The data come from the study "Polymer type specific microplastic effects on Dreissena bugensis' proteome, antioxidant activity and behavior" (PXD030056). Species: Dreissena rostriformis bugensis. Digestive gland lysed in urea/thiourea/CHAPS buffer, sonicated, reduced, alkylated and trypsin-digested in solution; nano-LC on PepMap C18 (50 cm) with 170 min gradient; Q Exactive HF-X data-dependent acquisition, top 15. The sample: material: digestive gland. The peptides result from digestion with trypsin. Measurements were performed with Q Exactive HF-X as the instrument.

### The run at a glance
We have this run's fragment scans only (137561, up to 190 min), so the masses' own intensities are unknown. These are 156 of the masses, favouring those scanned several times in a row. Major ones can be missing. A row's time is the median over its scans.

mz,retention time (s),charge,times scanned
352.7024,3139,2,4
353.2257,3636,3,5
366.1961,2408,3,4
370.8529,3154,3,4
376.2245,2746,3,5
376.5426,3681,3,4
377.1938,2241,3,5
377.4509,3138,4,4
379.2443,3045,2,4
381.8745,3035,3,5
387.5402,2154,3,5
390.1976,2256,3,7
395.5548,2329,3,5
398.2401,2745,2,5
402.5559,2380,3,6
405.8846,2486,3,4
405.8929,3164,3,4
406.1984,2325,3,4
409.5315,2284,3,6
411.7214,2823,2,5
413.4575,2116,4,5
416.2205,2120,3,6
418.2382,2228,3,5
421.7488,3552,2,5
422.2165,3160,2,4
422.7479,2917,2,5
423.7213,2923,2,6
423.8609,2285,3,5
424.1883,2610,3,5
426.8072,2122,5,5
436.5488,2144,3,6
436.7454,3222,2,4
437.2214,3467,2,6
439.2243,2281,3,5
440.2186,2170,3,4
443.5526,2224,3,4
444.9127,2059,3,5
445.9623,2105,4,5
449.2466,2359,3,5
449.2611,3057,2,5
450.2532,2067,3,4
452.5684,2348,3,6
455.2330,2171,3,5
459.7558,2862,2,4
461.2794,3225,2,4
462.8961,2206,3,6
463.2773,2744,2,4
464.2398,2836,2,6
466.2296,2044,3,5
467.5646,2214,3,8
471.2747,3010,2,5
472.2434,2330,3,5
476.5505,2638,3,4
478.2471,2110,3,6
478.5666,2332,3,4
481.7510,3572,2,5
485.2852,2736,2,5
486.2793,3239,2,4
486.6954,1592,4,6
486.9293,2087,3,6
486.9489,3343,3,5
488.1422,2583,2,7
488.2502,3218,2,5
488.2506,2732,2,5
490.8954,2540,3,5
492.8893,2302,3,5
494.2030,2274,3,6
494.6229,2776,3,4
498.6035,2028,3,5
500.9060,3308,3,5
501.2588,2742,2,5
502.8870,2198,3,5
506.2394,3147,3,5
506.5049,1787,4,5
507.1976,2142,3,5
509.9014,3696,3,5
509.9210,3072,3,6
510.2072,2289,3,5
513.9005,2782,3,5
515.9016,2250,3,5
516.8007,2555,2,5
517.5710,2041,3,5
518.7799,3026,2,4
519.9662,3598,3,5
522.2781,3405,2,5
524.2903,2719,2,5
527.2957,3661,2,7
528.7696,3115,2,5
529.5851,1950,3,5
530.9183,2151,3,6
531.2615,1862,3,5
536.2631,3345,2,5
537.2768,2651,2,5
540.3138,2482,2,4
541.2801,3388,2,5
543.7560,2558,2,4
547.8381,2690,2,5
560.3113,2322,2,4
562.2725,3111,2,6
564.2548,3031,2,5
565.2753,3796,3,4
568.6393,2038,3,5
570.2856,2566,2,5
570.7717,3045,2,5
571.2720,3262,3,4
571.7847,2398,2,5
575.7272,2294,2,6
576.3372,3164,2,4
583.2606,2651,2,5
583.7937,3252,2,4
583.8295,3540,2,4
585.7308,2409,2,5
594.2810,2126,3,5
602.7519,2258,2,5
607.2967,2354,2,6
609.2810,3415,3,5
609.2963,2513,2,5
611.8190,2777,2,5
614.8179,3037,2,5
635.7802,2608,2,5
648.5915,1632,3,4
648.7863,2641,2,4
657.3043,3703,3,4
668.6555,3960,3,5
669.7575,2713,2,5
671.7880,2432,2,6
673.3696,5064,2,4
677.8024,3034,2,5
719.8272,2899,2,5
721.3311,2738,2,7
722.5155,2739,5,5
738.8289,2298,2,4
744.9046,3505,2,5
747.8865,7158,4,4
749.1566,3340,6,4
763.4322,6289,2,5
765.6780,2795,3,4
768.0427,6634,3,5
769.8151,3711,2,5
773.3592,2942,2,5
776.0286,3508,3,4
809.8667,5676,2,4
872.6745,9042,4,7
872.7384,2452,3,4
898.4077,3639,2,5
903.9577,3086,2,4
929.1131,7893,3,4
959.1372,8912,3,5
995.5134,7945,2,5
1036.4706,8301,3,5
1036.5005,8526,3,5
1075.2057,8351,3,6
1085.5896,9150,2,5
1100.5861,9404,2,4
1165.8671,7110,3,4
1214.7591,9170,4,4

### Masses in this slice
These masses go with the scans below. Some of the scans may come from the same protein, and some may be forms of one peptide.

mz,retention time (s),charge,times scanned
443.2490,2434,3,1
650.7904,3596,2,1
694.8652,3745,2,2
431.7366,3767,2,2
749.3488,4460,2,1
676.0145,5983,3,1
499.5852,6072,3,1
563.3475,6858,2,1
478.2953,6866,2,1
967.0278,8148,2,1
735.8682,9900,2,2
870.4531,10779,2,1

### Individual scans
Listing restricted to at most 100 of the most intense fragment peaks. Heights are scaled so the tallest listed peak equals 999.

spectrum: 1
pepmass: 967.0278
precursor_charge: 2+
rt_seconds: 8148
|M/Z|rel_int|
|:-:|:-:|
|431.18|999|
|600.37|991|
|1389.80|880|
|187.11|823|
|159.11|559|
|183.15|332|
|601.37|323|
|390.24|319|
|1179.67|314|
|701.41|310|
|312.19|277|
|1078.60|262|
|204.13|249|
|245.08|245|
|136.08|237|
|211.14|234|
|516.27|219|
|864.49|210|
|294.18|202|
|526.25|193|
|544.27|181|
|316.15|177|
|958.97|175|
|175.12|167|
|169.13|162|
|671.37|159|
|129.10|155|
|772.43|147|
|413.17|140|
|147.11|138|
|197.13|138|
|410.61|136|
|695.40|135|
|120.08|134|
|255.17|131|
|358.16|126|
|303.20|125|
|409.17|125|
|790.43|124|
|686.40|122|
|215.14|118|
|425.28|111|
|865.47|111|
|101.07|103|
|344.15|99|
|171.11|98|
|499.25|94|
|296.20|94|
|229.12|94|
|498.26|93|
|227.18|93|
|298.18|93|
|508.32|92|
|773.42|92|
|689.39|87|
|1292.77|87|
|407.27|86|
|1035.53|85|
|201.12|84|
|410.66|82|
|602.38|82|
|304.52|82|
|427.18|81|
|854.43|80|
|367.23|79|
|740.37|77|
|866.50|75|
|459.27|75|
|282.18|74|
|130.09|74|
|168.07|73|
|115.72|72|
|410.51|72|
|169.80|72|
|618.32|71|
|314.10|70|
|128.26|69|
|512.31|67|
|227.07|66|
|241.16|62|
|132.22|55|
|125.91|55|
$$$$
Interpreted peaks:
129.10 y1-H2O
130.09 y1-NH3
136.08 immonium Y
147.11 y1
159.11 a2
183.15 int(LP-CO)
187.11 b2
197.13 int(LT-H2O)
201.12 int(IS)
204.13 y2
211.14 int(LP)
215.14 int(LT)
227.07 int(ED-H2O)
229.12 int(VE)
245.08 int(ED)
294.18 int(PLT-H2O)
298.18 int(PIS)
303.20 y3
312.19 int(PLT)
316.15 b3
358.16 int(EDL)
390.24 y4
413.17 b4-H2O
425.28 int(LPLT)
431.18 b4
516.27 a5
526.25 b5-H2O
544.27 b5
600.37 y6
686.40 y13-H2O++
695.40 y13++
701.41 y7
864.49 y8
865.47 y16-NH3++
1078.60 y10
1179.67 y11
1389.80 y13
Plausible peptides:
* SVEDLPLTITYTPISVGK, secure
Source protein: Lipid scramblase CLPTM1L (DPMN_057495, A0A9D4C0A5, Dreissena polymorpha)

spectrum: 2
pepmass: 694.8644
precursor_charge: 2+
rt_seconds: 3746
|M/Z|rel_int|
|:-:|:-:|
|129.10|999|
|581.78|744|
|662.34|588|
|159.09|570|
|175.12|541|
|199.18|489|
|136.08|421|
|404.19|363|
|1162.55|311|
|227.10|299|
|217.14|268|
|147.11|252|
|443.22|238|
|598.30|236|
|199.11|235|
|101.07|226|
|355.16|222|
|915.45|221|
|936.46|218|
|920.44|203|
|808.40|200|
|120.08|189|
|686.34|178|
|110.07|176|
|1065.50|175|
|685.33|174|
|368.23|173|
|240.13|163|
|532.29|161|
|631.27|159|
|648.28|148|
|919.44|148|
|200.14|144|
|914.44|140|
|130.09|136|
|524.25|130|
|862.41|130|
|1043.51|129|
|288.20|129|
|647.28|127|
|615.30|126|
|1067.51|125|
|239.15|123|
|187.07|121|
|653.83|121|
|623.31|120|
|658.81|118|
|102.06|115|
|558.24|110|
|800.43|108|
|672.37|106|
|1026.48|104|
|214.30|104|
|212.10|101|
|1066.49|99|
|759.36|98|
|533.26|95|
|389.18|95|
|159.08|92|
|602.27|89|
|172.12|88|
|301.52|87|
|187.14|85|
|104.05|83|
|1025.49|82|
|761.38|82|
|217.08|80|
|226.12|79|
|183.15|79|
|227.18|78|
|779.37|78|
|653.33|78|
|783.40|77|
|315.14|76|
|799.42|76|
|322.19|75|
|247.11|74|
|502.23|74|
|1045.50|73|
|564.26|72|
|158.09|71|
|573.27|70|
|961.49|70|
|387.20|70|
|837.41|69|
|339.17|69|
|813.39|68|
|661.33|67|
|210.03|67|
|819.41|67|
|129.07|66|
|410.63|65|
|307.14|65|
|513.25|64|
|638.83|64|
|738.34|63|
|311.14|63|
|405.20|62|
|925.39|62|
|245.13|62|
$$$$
Interpreted peaks: none
Plausible peptides: unassigned

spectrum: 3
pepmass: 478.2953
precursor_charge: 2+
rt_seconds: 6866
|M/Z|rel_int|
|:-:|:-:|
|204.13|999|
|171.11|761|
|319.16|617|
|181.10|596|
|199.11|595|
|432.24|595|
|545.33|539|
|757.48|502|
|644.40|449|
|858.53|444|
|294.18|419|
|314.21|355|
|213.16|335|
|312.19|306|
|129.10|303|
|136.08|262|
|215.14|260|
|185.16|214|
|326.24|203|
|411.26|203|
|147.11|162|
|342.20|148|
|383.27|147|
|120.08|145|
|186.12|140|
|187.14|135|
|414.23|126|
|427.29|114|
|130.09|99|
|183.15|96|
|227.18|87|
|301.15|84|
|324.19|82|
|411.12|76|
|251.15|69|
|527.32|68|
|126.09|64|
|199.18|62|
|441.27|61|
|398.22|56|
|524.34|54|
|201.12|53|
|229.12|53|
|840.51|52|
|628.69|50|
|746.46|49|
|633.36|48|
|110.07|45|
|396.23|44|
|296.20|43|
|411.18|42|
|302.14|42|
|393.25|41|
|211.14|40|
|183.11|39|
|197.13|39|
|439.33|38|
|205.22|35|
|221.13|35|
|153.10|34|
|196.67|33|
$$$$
Interpreted peaks:
129.10 y1-H2O
130.09 y1-NH3
147.11 y1
171.11 a2
181.10 b2-H2O
185.16 int(LV-CO)
186.12 y2-H2O
187.14 int(TL-CO)
197.13 int(TL-H2O)
199.11 b2
199.18 int(IL-CO)
201.12 int(LD-CO)
204.13 y2
213.16 int(LV)
215.14 int(TL)
227.18 int(IL)
229.12 int(LD)
294.18 b3-H2O
296.20 int(TLV-H2O)
301.15 y3-H2O
312.19 b3
314.21 int(TLV)
319.16 y3
326.24 int(LVI)
342.20 int(ILD)
383.27 a4
393.25 b4-H2O
411.26 b4
414.23 y4-H2O
427.29 int(TLVI)
432.24 y4
441.27 int(VILD)
524.34 b5
527.32 y5-H2O
545.33 y5
644.40 y6
757.48 y7
840.51 y8-H2O
858.53 y8
Plausible peptides:
* PTLVILDGK, secure
Source protein: protein-disulfide reductase (DPMN_024471, A0A9D4RAY4, Dreissena polymorpha)

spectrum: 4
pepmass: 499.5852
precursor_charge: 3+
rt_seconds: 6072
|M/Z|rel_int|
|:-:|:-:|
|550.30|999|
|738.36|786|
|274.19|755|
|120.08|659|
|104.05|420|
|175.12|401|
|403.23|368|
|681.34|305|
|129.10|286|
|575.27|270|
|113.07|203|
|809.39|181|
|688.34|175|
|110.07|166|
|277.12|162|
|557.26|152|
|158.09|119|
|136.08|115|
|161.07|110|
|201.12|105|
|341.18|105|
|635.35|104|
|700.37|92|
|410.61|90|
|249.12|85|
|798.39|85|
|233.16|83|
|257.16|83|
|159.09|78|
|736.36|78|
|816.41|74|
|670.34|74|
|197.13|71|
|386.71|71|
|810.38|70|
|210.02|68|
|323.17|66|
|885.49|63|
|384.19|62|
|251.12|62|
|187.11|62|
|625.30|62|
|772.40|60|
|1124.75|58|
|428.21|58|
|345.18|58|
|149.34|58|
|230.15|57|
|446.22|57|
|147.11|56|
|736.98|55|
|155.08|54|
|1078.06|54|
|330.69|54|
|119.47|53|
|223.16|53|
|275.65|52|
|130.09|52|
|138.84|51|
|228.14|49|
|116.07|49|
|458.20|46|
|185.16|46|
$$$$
Interpreted peaks:
104.05 immonium M
120.08 immonium F
158.09 y1-NH3
175.12 y1
249.12 int(FQ[Deamidated]-CO)
257.16 y2-NH3
274.19 y2
275.65 y4++
277.12 int(FQ[Deamidated])
345.18 b3
403.23 y3
428.21 b4-H2O
446.22 b4
550.30 y4
557.26 b5-H2O
575.27 b5
670.34 b6-H2O
681.34 y5
738.36 y6
798.39 b8-H2O
809.39 y7
816.41 b8
Plausible peptides:
* DTKTELAGMFQ[Deamidated]VR, secure
Source protein: protein-disulfide reductase (DPMN_024471, A0A9D4RAY4, Dreissena polymorpha)

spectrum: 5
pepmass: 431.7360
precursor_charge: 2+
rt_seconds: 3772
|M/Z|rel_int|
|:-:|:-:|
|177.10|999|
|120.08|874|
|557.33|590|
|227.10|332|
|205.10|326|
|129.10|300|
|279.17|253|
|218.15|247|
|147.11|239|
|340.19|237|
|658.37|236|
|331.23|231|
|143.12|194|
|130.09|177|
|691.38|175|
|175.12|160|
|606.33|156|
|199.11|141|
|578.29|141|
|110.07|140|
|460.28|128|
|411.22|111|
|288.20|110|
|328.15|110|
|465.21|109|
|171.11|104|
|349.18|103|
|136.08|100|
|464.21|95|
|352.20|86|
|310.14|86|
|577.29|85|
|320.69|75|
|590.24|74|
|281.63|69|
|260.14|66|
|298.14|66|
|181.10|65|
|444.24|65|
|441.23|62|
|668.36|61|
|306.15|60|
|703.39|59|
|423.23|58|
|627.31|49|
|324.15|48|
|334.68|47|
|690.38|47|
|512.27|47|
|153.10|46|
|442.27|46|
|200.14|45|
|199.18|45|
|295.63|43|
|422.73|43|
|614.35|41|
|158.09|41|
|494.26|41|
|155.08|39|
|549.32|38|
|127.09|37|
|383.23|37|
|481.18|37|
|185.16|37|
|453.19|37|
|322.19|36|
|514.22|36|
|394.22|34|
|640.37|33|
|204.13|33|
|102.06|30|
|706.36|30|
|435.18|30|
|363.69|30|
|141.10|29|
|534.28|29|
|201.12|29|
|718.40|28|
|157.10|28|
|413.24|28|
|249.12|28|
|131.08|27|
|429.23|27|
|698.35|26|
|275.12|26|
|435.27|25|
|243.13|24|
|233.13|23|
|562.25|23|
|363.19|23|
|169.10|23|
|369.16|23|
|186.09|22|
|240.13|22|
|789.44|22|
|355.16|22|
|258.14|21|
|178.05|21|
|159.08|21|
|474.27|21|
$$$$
Interpreted peaks:
102.06 immonium E
120.08 immonium F
129.10 y1-H2O
130.09 y1-NH3
147.11 y1
171.11 int(TP-CO)
177.10 a2
181.10 int(TP-H2O)
199.11 int(TP)
200.14 y2-H2O
201.12 y2-NH3
205.10 b2
218.15 y2
227.10 int(PE)
243.13 int(EL)
249.12 int(FT)
279.17 y5++
310.14 int(TPE-H2O)
320.69 y6-H2O++
328.15 int(TPE)
331.23 y3
340.19 int(PEL)
394.22 y7-H2O++
411.22 int(PELA)
422.73 parent-H2O++
423.23 parent-NH3++
441.23 int(TPEL)
442.27 y4-H2O
460.28 y4
557.33 y5
627.31 b6-H2O
640.37 y6-H2O
658.37 y6
698.35 b7-H2O
Plausible peptides:
* GFTPELAK, secure
Source protein: protein-disulfide reductase (DPMN_024471, A0A9D4RAY4, Dreissena polymorpha)

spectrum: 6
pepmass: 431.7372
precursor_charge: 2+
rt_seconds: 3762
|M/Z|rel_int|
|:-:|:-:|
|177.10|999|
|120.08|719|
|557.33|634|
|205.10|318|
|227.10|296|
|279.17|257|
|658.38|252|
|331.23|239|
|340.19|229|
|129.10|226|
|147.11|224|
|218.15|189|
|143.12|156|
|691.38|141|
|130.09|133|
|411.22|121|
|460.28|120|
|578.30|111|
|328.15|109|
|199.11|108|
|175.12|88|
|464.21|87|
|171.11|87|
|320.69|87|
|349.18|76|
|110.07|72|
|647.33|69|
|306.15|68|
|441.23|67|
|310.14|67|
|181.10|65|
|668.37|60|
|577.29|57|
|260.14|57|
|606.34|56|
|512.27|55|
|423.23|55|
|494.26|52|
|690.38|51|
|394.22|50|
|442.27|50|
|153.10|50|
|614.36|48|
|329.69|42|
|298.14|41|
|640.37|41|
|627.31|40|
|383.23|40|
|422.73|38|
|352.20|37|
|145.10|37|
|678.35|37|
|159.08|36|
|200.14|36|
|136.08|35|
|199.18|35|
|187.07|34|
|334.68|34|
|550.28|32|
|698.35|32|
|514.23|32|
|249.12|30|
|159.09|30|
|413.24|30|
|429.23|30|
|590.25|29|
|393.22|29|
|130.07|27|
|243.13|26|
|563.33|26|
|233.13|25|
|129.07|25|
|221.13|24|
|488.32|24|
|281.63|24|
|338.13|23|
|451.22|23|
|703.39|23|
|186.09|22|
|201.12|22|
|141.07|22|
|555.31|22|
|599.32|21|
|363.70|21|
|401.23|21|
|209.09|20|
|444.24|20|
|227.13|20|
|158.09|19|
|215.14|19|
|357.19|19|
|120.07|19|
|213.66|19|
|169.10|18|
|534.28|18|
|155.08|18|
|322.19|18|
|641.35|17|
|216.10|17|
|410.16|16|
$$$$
Same precursor as scan 5 and at about the same time. Recurring here: that scan's b2, y1, y2, y3, y4, y5, y5++ and y6.
Interpreted peaks:
120.08 immonium F
129.10 y1-H2O
130.09 y1-NH3
147.11 y1
171.11 int(TP-CO)
177.10 a2
181.10 int(TP-H2O)
199.11 int(TP)
200.14 y2-H2O
201.12 y2-NH3
205.10 b2
209.09 int(PE-H2O)
215.14 int(EL-CO)
218.15 y2
221.13 int(FT-CO)
227.10 int(PE)
243.13 int(EL)
249.12 int(FT)
279.17 y5++
306.15 b3
310.14 int(TPE-H2O)
320.69 y6-H2O++
328.15 int(TPE)
329.69 y6++
331.23 y3
340.19 int(PEL)
394.22 y7-H2O++
411.22 int(PELA)
422.73 parent-H2O++
423.23 parent-NH3++
441.23 int(TPEL)
442.27 y4-H2O
460.28 y4
514.23 b5-H2O
557.33 y5
627.31 b6-H2O
640.37 y6-H2O
641.35 y6-NH3
658.38 y6
698.35 b7-H2O
Plausible peptides:
* GFTPELAK, secure
Source protein: protein-disulfide reductase (DPMN_024471, A0A9D4RAY4, Dreissena polymorpha)

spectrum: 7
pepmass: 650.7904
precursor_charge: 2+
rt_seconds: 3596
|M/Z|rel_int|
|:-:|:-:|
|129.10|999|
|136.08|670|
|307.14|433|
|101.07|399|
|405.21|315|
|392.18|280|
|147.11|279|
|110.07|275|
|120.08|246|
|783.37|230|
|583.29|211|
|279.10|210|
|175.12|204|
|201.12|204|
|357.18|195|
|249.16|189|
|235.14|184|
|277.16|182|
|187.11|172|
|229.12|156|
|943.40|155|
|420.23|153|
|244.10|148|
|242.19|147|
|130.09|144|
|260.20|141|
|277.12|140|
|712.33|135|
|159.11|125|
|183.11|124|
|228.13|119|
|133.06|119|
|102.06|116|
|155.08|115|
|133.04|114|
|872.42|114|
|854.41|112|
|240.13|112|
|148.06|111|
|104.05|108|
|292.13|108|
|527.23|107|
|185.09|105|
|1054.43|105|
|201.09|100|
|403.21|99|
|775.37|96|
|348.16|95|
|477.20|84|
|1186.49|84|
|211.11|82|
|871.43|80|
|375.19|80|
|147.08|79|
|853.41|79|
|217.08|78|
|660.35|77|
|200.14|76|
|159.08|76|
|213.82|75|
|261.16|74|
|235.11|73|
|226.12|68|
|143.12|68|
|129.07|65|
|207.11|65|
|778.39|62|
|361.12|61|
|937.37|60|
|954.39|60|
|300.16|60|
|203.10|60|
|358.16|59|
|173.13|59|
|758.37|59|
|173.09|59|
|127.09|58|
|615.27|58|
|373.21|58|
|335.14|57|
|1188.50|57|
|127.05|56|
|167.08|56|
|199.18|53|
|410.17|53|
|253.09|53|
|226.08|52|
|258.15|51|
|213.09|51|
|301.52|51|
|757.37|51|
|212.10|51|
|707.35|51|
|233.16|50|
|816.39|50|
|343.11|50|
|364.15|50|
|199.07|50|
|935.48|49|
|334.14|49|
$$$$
Interpreted peaks: none
Plausible peptides: not identified
Several fragments fit a peptide of similar m/z: IDQC[Carbamidomethyl]AEYLC[Carbamidomethyl]K [z=2] - y1 147.11, b2 229.12, y2 307.14, b3 357.18, y3 420.23, y4 583.29, y5 712.33, y6 783.37, y7 943.40, y9 1186.49

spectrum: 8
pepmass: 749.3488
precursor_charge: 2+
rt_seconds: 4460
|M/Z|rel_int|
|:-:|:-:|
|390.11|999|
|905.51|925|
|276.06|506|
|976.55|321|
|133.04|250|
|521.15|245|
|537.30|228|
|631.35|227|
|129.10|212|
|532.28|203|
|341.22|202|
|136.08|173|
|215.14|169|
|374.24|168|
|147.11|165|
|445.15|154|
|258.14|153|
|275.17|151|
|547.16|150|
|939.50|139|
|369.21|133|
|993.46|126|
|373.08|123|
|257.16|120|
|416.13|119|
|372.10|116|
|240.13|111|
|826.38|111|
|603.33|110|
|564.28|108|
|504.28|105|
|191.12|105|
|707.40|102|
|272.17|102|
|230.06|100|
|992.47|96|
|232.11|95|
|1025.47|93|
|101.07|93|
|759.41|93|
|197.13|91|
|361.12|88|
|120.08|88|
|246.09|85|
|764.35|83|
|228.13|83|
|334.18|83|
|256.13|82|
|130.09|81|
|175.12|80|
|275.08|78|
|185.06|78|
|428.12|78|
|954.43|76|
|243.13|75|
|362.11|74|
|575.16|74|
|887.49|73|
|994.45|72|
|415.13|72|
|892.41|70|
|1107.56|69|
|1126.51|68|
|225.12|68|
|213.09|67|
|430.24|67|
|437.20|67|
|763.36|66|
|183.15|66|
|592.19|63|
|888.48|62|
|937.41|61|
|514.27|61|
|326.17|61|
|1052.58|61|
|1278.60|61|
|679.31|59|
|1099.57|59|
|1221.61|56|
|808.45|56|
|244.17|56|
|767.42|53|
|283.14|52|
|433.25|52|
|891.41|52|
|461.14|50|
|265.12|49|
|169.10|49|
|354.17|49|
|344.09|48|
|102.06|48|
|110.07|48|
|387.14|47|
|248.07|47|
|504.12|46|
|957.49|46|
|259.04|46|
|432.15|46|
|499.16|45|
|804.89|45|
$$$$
Interpreted peaks:
101.07 immonium Q
102.06 a1
120.08 immonium F
129.10 y1-H2O
130.09 y1-NH3
147.11 y1
215.14 a2
225.12 b2-H2O
243.13 b2
354.17 b3-H2O
564.28 y5
679.31 y6
826.38 y7
937.41 y8-NH3
954.43 y8
1025.47 y9
1126.51 y10
Plausible peptides:
* ELETAQFDSQAMK, probable
Source protein: Lipid scramblase CLPTM1L (DPMN_057495, A0A9D4C0A5, Dreissena polymorpha)

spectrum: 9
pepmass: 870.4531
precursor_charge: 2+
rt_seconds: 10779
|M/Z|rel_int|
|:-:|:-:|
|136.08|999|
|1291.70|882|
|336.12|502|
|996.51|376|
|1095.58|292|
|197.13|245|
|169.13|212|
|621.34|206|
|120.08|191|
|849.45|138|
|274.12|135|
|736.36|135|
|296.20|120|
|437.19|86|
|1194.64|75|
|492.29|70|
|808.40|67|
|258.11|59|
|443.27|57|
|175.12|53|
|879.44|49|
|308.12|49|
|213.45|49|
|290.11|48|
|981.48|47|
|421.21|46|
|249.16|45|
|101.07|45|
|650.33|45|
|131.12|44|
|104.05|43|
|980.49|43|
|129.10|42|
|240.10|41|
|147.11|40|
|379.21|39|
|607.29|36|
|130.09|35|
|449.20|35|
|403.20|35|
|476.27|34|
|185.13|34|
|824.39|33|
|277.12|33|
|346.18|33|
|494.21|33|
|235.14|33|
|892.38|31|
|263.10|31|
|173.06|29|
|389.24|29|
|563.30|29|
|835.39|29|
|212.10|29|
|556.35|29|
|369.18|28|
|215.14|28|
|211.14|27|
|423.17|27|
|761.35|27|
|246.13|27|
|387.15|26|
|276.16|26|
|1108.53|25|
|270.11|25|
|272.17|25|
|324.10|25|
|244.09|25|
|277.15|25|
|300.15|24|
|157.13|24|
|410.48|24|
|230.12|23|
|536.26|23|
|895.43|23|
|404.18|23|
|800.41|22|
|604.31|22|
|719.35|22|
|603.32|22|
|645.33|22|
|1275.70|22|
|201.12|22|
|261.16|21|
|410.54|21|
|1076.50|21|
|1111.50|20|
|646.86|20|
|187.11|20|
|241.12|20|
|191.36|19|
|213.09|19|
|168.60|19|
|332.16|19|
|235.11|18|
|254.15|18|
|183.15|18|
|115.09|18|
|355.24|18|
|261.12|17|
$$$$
Interpreted peaks:
120.08 immonium F
136.08 immonium Y
169.13 int(PV-CO)
173.06 b2
175.12 y1
183.15 int(LP-CO)
197.13 int(PV)
211.14 int(LP)
249.16 int(YL-CO)
277.15 int(YL)
296.20 int(PVV)
300.15 int(ELG)
308.12 a3
336.12 b3
379.21 y3
421.21 a4
443.27 int(PVVF)
449.20 b4
492.29 y4
556.35 int(PVVFI)
604.31 y5-NH3
621.34 y5
645.33 b6
736.36 y6
849.45 y7
996.51 y8
1095.58 y9
1291.70 y11
Plausible peptides:
* GDYLPVVFIDELGFR, secure
Source protein: Lipid scramblase CLPTM1L (DPMN_057495, A0A9D4C0A5, Dreissena polymorpha)
Another precursor seems to contribute: LC[Carbamidomethyl]YVALDFEQEMQTAASSSSLEK [z=3] - y1 147.11, b2 274.12, y3 389.24, b3 437.19, b4 536.26, y5 563.30, b5 607.29, y6 650.33, y8 808.40, y9 879.44, y10 980.49

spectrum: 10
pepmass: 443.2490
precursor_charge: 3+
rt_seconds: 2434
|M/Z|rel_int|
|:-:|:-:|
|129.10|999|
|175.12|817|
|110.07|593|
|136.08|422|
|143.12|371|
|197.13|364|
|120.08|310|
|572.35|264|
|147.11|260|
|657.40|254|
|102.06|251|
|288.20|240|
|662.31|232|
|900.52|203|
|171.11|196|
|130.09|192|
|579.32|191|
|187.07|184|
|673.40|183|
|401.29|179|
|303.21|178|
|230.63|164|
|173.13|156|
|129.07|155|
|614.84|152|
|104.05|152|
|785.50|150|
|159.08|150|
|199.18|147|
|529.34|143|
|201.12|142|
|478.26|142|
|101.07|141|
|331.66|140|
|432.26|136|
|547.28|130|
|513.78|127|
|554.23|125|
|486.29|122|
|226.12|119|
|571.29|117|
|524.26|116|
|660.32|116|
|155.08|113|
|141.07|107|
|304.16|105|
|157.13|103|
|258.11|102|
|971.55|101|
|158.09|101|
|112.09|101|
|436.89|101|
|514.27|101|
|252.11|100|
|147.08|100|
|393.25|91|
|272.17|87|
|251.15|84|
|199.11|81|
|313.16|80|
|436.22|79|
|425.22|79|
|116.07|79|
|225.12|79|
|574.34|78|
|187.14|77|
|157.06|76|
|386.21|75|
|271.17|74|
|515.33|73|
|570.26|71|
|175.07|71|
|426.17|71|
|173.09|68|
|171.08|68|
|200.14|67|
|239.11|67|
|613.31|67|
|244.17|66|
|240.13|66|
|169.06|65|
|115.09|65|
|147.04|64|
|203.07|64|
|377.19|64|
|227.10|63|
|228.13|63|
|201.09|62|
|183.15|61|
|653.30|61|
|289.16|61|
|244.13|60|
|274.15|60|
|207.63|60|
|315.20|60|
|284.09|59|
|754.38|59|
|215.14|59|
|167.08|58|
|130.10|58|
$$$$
Interpreted peaks:
101.07 immonium Q
102.06 immonium E
112.09 immonium R-NH3
143.12 a2
158.09 y1-NH3
171.11 b2
175.12 y1
200.14 a3
228.13 b3
258.11 int(AGE)
271.17 y2-NH3
288.20 y2
393.25 y6++
401.29 y3
486.29 y8++
529.34 y4
579.32 y10++
614.84 y11++
657.40 y5
785.50 y6
900.52 y7
971.55 y8
Plausible peptides:
* VAGEADKQQLIR, secure
Source protein: Transmembrane and coiled-coil domains protein 1 (DPMN_021675, A0A9D4NIZ3, Dreissena polymorpha)

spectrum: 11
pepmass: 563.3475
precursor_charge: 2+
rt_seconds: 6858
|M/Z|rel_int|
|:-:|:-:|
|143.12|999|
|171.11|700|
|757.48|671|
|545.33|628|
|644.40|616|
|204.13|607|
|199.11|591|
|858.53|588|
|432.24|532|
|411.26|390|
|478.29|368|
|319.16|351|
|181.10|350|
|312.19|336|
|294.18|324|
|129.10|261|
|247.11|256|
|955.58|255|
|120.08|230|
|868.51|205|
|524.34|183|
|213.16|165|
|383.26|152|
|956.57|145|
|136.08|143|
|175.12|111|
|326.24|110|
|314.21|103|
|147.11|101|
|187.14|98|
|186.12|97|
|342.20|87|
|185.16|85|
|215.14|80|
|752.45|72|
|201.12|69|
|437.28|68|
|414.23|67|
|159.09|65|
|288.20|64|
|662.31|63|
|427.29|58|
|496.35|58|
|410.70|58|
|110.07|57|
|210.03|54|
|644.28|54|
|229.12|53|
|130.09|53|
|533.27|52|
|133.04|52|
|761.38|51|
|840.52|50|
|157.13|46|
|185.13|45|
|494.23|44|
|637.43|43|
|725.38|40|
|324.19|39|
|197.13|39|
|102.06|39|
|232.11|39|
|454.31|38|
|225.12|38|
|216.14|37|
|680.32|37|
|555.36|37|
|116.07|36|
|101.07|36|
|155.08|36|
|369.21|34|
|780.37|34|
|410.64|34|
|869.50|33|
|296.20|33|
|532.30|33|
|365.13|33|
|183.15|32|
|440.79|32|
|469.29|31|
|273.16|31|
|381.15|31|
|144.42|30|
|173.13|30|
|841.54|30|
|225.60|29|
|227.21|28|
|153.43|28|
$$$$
Compared with scan 3, this peptide measures about 170.10 Da heavier. The peaks in common include scan 3's y1, y2, y3, y4, y5, y6, y7 and y8. Shifted by that mass: that scan's b2 to 369.21 (b4 here).
Interpreted peaks:
129.10 y1-H2O
130.09 y1-NH3
143.12 a2
147.11 y1
171.11 b2
181.10 int(PT-H2O)
185.16 int(LV-CO)
186.12 y2-H2O
187.14 int(TL-CO)
197.13 int(TL-H2O)
199.11 int(PT)
201.12 int(LD-CO)
204.13 y2
213.16 int(LV)
215.14 int(TL)
229.12 int(LD)
294.18 int(IPT-H2O)
296.20 int(TLV-H2O)
312.19 int(IPT)
314.21 int(TLV)
319.16 y3
326.24 int(LVI)
342.20 int(ILD)
369.21 b4
411.26 int(PTLV)
414.23 y4-H2O
427.29 int(TLVI)
432.24 y4
469.29 y9-H2O++
478.29 y9++
524.34 int(PTLVI)
545.33 y5
637.43 int(PTLVIL)
644.40 y6
757.48 y7
840.52 y8-H2O
858.53 y8
955.58 y9
Plausible peptides:
* GIPTLVILDGK, secure
Source protein: protein-disulfide reductase (DPMN_024471, A0A9D4RAY4, Dreissena polymorpha)

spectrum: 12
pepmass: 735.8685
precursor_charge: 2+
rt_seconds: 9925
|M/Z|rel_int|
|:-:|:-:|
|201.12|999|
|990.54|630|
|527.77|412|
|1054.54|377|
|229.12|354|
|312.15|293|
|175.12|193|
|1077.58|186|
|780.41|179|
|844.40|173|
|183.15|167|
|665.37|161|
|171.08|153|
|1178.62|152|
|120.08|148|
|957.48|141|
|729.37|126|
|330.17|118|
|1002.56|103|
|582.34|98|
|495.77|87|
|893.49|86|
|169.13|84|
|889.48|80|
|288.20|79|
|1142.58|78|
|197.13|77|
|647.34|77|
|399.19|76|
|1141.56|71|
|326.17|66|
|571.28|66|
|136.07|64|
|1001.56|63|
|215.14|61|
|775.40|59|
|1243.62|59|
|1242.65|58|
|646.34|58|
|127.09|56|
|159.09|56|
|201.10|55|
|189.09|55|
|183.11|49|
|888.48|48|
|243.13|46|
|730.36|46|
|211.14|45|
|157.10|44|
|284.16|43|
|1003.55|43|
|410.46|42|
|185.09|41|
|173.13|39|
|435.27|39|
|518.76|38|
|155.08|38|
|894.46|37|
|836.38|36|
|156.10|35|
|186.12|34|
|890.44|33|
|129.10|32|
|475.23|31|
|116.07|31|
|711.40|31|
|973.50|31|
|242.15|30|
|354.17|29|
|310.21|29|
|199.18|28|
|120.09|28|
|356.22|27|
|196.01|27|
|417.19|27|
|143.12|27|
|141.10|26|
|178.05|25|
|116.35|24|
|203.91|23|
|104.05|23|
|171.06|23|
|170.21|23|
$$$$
Interpreted peaks: none
Plausible peptides: no reliable match

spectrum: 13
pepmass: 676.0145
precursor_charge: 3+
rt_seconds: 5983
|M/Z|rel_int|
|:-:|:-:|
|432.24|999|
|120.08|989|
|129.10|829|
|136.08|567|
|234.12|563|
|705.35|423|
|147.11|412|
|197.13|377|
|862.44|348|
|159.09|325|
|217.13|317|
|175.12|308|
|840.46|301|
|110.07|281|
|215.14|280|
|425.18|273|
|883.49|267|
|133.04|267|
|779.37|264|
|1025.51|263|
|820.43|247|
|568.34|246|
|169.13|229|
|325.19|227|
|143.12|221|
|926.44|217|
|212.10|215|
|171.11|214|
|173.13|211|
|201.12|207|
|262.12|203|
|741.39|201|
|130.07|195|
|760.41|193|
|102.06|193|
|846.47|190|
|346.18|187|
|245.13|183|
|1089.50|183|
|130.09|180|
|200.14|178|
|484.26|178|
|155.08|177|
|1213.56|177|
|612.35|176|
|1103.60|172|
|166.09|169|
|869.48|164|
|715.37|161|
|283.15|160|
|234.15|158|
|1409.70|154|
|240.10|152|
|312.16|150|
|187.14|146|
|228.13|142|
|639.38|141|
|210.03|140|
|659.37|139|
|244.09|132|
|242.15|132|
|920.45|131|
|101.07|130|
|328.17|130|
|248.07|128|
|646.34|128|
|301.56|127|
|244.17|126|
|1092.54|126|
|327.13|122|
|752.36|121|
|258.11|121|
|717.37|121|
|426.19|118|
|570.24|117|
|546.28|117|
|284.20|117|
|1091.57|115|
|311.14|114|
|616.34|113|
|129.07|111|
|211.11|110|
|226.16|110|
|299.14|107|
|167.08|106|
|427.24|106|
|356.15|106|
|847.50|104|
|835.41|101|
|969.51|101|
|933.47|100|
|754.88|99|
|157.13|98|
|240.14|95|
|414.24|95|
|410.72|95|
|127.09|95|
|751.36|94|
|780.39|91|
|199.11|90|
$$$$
Interpreted peaks: none
Plausible peptides: unidentified

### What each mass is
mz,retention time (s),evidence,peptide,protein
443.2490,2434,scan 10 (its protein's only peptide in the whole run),VAGEADKQQLIR,Transmembrane and coiled-coil domains protein 1 (A0A9D4NIZ3) (rests on one peptide)
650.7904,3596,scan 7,unassigned,-
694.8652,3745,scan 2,unassigned,-
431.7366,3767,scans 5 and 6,GFTPELAK,protein-disulfide reductase (A0A9D4RAY4)
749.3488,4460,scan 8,ELETAQFDSQAMK,Lipid scramblase CLPTM1L (A0A9D4C0A5)
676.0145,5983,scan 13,unassigned,-
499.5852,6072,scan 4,DTKTELAGMFQ[Deamidated]VR,protein-disulfide reductase (A0A9D4RAY4)
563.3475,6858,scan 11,GIPTLVILDGK,protein-disulfide reductase (A0A9D4RAY4)
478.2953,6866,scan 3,PTLVILDGK,protein-disulfide reductase (A0A9D4RAY4)
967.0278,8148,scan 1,SVEDLPLTITYTPISVGK,Lipid scramblase CLPTM1L (A0A9D4C0A5)
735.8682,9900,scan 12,unassigned,-
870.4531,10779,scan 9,GDYLPVVFIDELGFR,Lipid scramblase CLPTM1L (A0A9D4C0A5)

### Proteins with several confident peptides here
- Scans 1, 8 and 9: 3 peptides of Lipid scramblase CLPTM1L (DPMN_057495, A0A9D4C0A5, Dreissena polymorpha). These scans cover residues 199-213, 223-240 and 382-394 of its 530 residues.
- Scans 3, 4, 5, 6 and 11: 4 peptides of protein-disulfide reductase (DPMN_024471, A0A9D4RAY4, Dreissena polymorpha). These scans cover residues 39-46 and 92-115 of its 144 residues.